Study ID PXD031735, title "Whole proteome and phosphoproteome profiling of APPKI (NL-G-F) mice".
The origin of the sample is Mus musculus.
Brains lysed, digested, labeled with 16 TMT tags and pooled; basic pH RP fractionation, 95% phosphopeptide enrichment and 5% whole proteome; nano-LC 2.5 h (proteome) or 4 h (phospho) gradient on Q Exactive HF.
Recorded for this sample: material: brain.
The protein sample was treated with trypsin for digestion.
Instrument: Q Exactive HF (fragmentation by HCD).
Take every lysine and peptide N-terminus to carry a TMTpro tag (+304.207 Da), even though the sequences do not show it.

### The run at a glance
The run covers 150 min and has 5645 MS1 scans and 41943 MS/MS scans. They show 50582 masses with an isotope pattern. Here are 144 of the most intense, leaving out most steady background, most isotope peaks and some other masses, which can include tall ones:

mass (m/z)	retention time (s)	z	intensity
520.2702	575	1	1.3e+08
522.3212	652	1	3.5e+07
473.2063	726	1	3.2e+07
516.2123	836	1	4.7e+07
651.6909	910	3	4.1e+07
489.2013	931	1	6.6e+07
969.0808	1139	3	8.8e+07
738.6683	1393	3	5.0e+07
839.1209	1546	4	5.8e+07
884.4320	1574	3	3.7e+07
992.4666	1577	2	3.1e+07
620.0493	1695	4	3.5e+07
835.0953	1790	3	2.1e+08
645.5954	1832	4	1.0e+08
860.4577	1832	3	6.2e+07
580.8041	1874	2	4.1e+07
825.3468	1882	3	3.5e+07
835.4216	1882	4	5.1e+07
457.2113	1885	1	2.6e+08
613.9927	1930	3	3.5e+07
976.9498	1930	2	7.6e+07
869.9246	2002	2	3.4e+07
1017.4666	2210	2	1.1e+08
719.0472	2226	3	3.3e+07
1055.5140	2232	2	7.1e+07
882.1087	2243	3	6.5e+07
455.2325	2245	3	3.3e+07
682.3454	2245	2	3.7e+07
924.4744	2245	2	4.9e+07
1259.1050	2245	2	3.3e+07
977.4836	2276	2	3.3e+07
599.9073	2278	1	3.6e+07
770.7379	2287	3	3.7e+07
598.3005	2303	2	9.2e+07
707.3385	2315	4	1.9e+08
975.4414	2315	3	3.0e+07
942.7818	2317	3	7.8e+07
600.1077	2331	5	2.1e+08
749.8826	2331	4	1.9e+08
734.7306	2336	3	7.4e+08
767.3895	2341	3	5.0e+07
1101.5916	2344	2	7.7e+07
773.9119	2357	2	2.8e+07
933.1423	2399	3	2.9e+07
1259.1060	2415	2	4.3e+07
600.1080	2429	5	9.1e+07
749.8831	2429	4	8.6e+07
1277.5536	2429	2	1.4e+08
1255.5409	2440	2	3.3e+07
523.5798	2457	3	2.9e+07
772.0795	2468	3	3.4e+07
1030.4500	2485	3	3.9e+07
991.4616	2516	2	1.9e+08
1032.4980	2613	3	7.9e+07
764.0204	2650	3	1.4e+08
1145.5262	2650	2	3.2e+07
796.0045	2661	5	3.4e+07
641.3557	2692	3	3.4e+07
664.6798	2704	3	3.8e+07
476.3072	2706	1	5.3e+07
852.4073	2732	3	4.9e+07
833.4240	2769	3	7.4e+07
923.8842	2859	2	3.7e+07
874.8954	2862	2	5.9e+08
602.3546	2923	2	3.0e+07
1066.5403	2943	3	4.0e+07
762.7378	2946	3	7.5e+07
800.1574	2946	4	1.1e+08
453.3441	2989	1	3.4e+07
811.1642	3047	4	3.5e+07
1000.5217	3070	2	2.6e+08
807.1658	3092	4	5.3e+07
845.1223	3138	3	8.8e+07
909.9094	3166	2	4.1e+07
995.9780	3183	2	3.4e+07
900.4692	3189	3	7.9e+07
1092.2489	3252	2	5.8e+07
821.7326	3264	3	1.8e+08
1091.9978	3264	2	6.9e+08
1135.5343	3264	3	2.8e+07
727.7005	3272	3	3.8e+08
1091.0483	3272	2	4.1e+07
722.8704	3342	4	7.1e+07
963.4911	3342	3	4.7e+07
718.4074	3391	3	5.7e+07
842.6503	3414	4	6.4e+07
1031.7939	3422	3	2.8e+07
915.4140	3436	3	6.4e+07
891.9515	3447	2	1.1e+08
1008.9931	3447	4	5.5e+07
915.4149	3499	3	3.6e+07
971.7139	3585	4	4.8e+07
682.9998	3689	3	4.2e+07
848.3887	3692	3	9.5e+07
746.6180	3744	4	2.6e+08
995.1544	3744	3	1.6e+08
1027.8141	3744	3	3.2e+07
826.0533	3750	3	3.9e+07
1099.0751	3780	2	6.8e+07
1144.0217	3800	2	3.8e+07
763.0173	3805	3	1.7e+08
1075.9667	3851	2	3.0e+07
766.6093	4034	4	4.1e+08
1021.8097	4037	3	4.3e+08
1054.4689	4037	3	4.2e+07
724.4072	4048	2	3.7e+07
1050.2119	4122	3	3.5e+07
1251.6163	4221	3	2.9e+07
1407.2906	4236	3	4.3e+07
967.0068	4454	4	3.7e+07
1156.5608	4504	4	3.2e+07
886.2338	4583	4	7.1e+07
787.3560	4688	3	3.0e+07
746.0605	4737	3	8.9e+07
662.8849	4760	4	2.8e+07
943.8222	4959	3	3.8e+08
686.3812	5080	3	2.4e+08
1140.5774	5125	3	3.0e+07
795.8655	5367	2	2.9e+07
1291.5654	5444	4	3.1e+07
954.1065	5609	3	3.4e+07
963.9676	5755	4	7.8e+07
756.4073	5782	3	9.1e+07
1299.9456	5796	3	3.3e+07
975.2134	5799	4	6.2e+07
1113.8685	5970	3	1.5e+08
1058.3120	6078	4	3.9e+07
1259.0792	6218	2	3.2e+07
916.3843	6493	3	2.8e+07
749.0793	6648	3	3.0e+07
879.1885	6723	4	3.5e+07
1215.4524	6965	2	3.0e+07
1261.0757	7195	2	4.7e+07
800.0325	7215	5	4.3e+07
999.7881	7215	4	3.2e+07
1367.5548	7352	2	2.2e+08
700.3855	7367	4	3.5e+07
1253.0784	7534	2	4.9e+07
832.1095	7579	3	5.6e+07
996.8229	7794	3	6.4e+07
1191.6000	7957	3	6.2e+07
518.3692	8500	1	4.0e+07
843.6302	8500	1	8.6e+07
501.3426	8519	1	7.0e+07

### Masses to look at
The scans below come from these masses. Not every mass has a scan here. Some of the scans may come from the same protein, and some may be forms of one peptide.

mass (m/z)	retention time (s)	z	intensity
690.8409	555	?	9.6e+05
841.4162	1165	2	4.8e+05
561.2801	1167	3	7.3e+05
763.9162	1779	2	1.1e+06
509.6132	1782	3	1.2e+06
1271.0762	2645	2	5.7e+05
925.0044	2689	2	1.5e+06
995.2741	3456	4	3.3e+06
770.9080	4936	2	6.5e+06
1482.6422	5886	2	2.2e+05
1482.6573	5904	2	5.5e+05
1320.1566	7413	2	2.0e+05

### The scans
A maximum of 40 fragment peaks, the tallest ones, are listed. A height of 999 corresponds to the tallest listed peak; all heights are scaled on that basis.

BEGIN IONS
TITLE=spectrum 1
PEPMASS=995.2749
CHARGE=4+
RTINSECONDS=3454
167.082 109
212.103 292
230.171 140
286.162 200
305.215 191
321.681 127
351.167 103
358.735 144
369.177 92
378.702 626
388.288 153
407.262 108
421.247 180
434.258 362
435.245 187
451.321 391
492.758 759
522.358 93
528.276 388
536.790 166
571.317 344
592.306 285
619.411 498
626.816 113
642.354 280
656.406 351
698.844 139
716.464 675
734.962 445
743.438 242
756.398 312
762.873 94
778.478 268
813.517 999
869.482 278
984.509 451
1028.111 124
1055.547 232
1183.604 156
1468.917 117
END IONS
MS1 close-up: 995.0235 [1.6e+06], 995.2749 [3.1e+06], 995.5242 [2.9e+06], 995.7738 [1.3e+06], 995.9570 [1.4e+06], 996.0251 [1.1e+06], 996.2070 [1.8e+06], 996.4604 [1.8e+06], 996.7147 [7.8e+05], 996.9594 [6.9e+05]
Candidate: EHANIDAQSGSQAPNPSTTISPGKS(+79.97)PPPAK with an M+1 precursor
Match confidence: high, 95%
Other contenders: none in contention
Source protein: NAD-dependent protein deacetylase sirtuin-2 (Sirt2, Q8VDQ8)
Labelled peaks:
451.321: y1+
522.358: y2+
619.411: y3+
716.464: y4+
358.735: y4++
813.517: y5+
407.262: y5++
434.258: b1+
571.317: b2+
286.162: b2++
642.354: b3+
321.681: b3++
756.398: b4+
378.702: b4++
869.482: b5+
435.245: b5++
984.509: b6+
492.758: b6++
1055.547: b7+
528.276: b7++
1183.604: b8+
592.306: b8++
1468.917: y9-H3PO4+
734.962: y9-H3PO4++
778.478: y10-H3PO4++
1028.111: y15-H3PO4++
626.816: b9-H2O++
698.844: b11-H2O++
762.873: b12-H2O++
212.103: int PN
305.215: cleaved tag

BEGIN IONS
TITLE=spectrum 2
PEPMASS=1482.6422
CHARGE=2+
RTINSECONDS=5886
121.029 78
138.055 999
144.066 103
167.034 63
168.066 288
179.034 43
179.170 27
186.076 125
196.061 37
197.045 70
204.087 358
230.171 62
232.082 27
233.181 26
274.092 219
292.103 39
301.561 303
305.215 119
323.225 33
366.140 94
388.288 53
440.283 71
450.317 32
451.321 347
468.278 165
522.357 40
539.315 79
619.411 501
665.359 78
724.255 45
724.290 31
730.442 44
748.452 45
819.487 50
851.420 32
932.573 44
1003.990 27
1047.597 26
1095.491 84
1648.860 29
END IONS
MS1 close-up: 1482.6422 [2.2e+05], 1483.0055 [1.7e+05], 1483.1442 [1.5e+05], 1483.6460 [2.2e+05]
Candidate: YAGS(+79.97)GEEDALS(+79.97)EEDDLAEPAK
Match confidence: high, 90%
Other contenders: none in contention
Source protein: Terminal uridylyltransferase 7 (Tut7, Q5BLK4)
Labelled peaks:
451.321: y1+
522.357: y2+
619.411: y3+
748.452: y4+
819.487: y5+
932.573: y6+
1047.597: y7+
468.278: b1+
539.315: b2+
730.442: y4-H2O+
665.359: b4-H3PO4+
851.420: b6-H3PO4+
1095.491: b8-H3PO4+
440.283: a1+
305.215: cleaved tag

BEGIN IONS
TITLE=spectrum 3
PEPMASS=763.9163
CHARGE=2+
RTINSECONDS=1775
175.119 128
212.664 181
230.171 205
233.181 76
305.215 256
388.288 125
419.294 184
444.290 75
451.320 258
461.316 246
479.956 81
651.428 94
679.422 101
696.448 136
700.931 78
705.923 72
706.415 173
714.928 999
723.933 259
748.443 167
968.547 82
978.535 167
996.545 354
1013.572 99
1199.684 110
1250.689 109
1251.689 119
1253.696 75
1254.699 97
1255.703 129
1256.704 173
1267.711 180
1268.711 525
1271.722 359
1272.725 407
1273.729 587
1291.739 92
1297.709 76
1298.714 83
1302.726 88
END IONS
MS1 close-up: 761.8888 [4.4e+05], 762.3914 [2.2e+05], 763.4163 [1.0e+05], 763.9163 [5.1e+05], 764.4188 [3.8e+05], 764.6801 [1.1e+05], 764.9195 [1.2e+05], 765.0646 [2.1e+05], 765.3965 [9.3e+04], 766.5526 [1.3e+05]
Candidate: RAFS(+79.97)TEK
Match confidence: moderate, 65%
Other contenders: RAFST(+79.97)EK [very low, 30%]
These differ only in where the modification sits.
Source protein: Actin-related protein 10 (Actr10, Q9QZB7)
Labelled peaks (top candidate):
451.320: y1+
461.316: b1+
679.422: b3+
968.547: y6-H3PO4+
748.443: b4-H3PO4+
978.535: b6-H3PO4+
651.428: a3+
714.928: parent-H3PO4++
305.215: cleaved tag

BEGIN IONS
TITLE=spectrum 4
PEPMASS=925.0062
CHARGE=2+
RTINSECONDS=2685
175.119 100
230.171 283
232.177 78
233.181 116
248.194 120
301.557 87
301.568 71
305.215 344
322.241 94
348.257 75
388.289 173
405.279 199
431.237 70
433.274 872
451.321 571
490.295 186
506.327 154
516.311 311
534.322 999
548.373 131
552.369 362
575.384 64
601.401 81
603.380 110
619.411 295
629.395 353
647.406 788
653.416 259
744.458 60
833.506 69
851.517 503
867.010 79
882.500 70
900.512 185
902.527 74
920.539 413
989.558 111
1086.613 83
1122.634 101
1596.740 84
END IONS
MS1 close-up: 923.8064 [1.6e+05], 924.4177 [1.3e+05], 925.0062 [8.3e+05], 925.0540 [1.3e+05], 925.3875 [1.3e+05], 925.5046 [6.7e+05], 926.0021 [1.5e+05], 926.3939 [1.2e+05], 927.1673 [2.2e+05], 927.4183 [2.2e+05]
Candidate: QTLPSS(+79.97)PTTTK
Match confidence: high, 85%
Other contenders: QTLPS(+79.97)SPTTTK [very low, 10%]
These differ only in where the modification sits.
Source protein: RNA-binding protein Nova-1 (Nova1, Q9JKN6)
Labelled peaks (top candidate):
451.321: y1+
552.369: y2+
653.416: y3+
851.517: y5+
433.274: b1+
534.322: b2+
647.406: b3+
744.458: b4+
833.506: y5-H2O+
920.539: y6-H3PO4+
516.311: b2-H2O+
629.395: b3-H2O+
900.512: b6-H3PO4+
405.279: a1+
506.327: a2+
619.411: a3+
305.215: cleaved tag

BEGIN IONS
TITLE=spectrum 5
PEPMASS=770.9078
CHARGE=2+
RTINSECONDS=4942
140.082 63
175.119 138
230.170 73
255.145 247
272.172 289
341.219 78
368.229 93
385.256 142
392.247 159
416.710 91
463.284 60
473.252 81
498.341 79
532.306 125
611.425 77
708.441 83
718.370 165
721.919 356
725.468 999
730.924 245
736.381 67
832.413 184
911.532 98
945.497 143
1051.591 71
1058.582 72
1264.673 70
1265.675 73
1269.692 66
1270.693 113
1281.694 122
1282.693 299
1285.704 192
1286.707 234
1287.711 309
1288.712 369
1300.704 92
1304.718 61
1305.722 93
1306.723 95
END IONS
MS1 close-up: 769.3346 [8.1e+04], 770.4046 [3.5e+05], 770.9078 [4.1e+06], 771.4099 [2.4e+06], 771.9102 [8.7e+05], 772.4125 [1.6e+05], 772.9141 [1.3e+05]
Candidate: SAS(+79.97)ADNLILPR
Match confidence: very high, 99%
Other contenders: none in contention
Source protein: Cyclin-Y (Ccny, Q8BGU5)
Labelled peaks:
175.119: y1+
272.172: y2+
385.256: y3+
498.341: y4+
611.425: y5+
725.468: y6+
911.532: y8+
392.247: b1+
463.284: b2+
255.145: y2-NH3+
368.229: y3-NH3+
708.441: y6-NH3+
1051.591: y10-H3PO4+
532.306: b3-H3PO4+
718.370: b5-H3PO4+
832.413: b6-H3PO4+
945.497: b7-H3PO4+
1058.582: b8-H3PO4+
721.919: parent-H3PO4++
341.219: int NLI

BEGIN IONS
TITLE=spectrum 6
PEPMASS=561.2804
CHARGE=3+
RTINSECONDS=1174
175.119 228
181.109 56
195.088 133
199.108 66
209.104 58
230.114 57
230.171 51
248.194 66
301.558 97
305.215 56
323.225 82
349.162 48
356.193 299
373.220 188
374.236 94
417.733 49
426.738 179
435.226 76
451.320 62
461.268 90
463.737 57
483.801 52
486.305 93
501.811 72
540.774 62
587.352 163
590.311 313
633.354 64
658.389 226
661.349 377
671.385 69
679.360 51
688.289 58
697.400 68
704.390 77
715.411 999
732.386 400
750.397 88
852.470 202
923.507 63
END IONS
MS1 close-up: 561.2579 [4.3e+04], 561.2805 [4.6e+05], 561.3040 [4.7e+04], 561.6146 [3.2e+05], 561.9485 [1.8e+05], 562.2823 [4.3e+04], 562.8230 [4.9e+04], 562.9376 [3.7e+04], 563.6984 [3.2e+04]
Candidate: S(+79.97)SEAAHGATLPTR
Match confidence: moderate, 75%
Other contenders: SS(+79.97)EAAHGATLPTR [very low, 20%]
These differ only in where the modification sits.
Source protein: Spectrin beta chain (Sptbn2, Q68FG2)
Labelled peaks (top candidate):
175.119: y1+
373.220: y3+
486.305: y4+
587.352: y5+
658.389: y6+
715.411: y7+
852.470: y8+
426.738: y8++
923.507: y9+
688.289: b3+
356.193: y3-NH3+
697.400: y7-H2O+
417.733: y8-H2O++
461.268: b2-H3PO4+
590.311: b3-H3PO4+
661.349: b4-H3PO4+
732.386: b5-H3PO4+
435.226: b6-H3PO4++
463.737: b7-H3PO4++
181.109: int AH-CO
195.088: int HG
199.108: int PT
209.104: int AH
230.114: int GAT
305.215: cleaved tag

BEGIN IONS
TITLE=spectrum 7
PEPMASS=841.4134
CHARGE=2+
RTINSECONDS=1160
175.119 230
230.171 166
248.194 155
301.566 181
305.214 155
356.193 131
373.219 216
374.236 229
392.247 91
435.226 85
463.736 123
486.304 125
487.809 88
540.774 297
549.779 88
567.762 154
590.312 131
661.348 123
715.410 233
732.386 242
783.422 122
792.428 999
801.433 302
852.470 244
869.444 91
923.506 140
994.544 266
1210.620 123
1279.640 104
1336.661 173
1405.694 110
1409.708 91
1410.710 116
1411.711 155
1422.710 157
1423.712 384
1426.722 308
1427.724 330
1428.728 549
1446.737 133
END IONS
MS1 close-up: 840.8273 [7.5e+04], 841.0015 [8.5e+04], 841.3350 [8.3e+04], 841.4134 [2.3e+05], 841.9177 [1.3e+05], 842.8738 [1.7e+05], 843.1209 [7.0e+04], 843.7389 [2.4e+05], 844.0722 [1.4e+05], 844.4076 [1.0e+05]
Candidate: S(+79.97)SEAAHGATLPTR
Match confidence: high, 85%
Other contenders: SS(+79.97)EAAHGATLPTR [very low, 10%]
These differ only in where the modification sits.
Source protein: Spectrin beta chain (Sptbn2, Q68FG2)
Labelled peaks (top candidate):
175.119: y1+
373.219: y3+
486.304: y4+
715.410: y7+
852.470: y8+
923.506: y9+
994.544: y10+
1210.620: y12+
356.193: y3-NH3+
590.312: b3-H3PO4+
661.348: b4-H3PO4+
732.386: b5-H3PO4+
869.444: b6-H3PO4+
435.226: b6-H3PO4++
463.736: b7-H3PO4++
549.779: b9-H3PO4++
792.428: parent-H3PO4++
305.214: cleaved tag

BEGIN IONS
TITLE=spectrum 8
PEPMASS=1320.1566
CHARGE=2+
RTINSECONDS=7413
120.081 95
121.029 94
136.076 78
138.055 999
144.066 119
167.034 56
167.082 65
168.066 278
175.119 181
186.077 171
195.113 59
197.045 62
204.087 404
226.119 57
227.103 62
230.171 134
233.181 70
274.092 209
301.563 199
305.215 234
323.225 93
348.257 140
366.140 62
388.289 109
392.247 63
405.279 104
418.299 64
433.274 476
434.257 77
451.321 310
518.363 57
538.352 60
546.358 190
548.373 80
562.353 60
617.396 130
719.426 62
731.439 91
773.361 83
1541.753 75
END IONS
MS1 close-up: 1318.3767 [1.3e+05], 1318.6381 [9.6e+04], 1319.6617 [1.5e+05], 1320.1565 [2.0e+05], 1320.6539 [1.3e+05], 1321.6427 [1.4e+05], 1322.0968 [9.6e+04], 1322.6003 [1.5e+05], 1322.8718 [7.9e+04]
Candidate: QLANS(+79.97)LSGVQNQLQSFNSYR with an M+1 precursor
Match confidence: low, 50%
Other contenders: QLANSLS(+79.97)GVQNQLQSFNSYR with an M+1 precursor [very low, 35%]
These differ only in where the modification sits.
Source protein: Spectrin beta chain (Sptbn2, Q68FG2)
Labelled peaks (top candidate):
175.119: y1+
773.361: y6+
433.274: b1+
546.358: b2+
617.396: b3+
731.439: b4+
405.279: a1+
518.363: a2+
120.081: imm F
136.076: imm Y
305.215: cleaved tag

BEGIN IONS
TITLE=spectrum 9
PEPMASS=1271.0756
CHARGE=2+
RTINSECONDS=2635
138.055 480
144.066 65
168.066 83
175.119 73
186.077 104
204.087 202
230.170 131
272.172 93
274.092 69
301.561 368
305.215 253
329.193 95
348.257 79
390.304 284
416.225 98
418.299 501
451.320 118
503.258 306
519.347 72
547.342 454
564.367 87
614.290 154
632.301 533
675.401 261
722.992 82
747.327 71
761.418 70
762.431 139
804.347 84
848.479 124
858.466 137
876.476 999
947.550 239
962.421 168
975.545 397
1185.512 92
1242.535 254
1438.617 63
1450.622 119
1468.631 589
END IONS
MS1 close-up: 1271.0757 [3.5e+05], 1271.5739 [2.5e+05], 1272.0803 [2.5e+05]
Candidate: LEQSNVPEGPGS(+79.97)GTGDESSGPR
Match confidence: high, 95%
Other contenders: none in contention
Source protein: Spectrin beta chain (Sptbn2, Q68FG2)
Labelled peaks:
175.119: y1+
272.172: y2+
329.193: y3+
416.225: y4+
503.258: y5+
632.301: y6+
747.327: y7+
804.347: y8+
962.421: y10+
418.299: b1+
547.342: b2+
675.401: b3+
762.431: b4+
876.476: b5+
975.545: b6+
614.290: y6-H2O+
1185.512: y13-H3PO4+
1242.535: y14-H3PO4+
1468.631: y16-H3PO4+
858.466: b5-H2O+
390.304: a1+
519.347: a2+
848.479: a5+
947.550: a6+
305.215: cleaved tag

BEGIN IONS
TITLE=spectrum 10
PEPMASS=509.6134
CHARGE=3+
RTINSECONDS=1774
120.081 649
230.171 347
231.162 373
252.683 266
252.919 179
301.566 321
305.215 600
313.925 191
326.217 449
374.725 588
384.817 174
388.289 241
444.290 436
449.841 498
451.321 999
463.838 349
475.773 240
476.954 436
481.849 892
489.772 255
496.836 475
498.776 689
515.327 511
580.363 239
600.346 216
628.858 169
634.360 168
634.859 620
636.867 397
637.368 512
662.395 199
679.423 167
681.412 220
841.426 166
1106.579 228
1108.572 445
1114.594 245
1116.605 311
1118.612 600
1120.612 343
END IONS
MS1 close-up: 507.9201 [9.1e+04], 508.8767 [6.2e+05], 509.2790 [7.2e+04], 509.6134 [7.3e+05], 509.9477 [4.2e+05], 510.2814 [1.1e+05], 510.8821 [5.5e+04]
Candidate: RAFS(+79.97)TEK
Match confidence: very high, 99%
Other contenders: none in contention
Source protein: Actin-related protein 10 (Actr10, Q9QZB7)
Labelled peaks:
451.321: y1+
580.363: y2+
681.412: y3+
231.162: b1++
679.423: b3+
515.327: b2-NH3+
662.395: b3-NH3+
374.725: b4-H3PO4++
489.772: b6-H3PO4++
476.954: parent-H3PO4+++
120.081: imm F
305.215: cleaved tag

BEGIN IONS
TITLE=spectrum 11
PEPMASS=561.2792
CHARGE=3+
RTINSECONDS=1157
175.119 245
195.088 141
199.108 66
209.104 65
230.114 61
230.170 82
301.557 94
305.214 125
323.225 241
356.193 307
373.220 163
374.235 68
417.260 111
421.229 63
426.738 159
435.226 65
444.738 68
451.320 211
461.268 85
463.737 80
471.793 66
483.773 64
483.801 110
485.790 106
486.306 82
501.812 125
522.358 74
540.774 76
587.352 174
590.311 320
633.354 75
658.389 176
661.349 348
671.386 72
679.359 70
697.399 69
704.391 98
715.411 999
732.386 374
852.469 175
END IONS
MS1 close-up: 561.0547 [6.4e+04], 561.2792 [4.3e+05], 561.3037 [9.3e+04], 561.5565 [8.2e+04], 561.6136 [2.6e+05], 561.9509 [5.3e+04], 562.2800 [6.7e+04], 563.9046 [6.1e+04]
The same neutral mass as scan 7, at another charge and at about the same time. The peaks in common include that scan's y1+, y3+, y4+, y7+ and y8+.
Candidate: S(+79.97)SEAAHGATLPTR
Match confidence: moderate, 75%
Other contenders: SS(+79.97)EAAHGATLPTR [very low, 25%]
These differ only in where the modification sits.
Source protein: Spectrin beta chain (Sptbn2, Q68FG2)
Labelled peaks (top candidate):
175.119: y1+
373.220: y3+
486.306: y4+
587.352: y5+
658.389: y6+
715.411: y7+
852.469: y8+
426.738: y8++
356.193: y3-NH3+
697.399: y7-H2O+
461.268: b2-H3PO4+
590.311: b3-H3PO4+
661.349: b4-H3PO4+
732.386: b5-H3PO4+
435.226: b6-H3PO4++
463.737: b7-H3PO4++
195.088: int HG
199.108: int PT
209.104: int AH
230.114: int GAT
305.214: cleaved tag

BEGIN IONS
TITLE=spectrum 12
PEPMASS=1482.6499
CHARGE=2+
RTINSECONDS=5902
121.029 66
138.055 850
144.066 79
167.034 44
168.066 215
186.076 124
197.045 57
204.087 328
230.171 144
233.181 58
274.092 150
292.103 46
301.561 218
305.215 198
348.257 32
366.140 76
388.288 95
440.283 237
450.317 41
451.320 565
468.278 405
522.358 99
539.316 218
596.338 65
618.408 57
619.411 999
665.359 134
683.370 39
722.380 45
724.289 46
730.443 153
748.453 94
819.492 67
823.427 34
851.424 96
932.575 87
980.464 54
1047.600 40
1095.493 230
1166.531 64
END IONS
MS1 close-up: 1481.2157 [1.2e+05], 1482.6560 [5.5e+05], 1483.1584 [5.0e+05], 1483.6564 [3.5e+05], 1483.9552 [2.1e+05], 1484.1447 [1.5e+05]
The same precursor as scan 2 and at about the same time. Recurring here: scan 2's b2+, y1+, y2+, y3+, y4+, y5+, y6+ and y7+.
Candidate: YAGS(+79.97)GEEDALS(+79.97)EEDDLAEPAK
Match confidence: very high, 99%
Other contenders: none in contention
Source protein: Terminal uridylyltransferase 7 (Tut7, Q5BLK4)
Labelled peaks:
451.320: y1+
522.358: y2+
619.411: y3+
748.453: y4+
819.492: y5+
932.575: y6+
1047.600: y7+
468.278: b1+
539.316: b2+
596.338: b3+
730.443: y4-H2O+
665.359: b4-H3PO4+
722.380: b5-H3PO4+
851.424: b6-H3PO4+
980.464: b7-H3PO4+
1095.493: b8-H3PO4+
1166.531: b9-H3PO4+
440.283: a1+
305.215: cleaved tag

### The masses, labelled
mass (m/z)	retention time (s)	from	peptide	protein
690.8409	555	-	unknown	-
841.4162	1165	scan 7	S(+79.97)SEAAHGATLPTR (site uncertain)	Sptbn2
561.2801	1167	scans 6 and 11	S(+79.97)SEAAHGATLPTR (site uncertain)	Sptbn2
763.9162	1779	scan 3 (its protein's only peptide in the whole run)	RAFS(+79.97)TEK (site uncertain)	Actr10 (rests on one peptide)
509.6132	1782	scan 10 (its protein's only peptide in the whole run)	RAFS(+79.97)TEK	Actr10 (rests on one peptide)
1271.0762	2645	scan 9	LEQSNVPEGPGS(+79.97)GTGDESSGPR	Sptbn2
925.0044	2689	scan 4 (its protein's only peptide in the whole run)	QTLPSS(+79.97)PTTTK (site uncertain)	Nova1 (rests on one peptide)
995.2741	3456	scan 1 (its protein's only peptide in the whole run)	EHANIDAQSGSQAPNPSTTISPGKS(+79.97)PPPAK with an M+1 precursor	Sirt2 (rests on one peptide)
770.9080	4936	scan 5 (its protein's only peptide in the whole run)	SAS(+79.97)ADNLILPR	Ccny (rests on one peptide)
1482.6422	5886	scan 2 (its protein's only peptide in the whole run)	YAGS(+79.97)GEEDALS(+79.97)EEDDLAEPAK	Tut7 (rests on one peptide)
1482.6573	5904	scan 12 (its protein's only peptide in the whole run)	YAGS(+79.97)GEEDALS(+79.97)EEDDLAEPAK	Tut7 (rests on one peptide)
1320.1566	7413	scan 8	QLANS(+79.97)LSGVQNQLQSFNSYR with an M+1 precursor (site uncertain)	Sptbn2

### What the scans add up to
- Scans 6, 7, 8, 9 and 11: 3 peptides of Spectrin beta chain (Sptbn2, Q68FG2). These scans cover residues 332-351, 2158-2179 and 2199-2211 of its 2388 residues.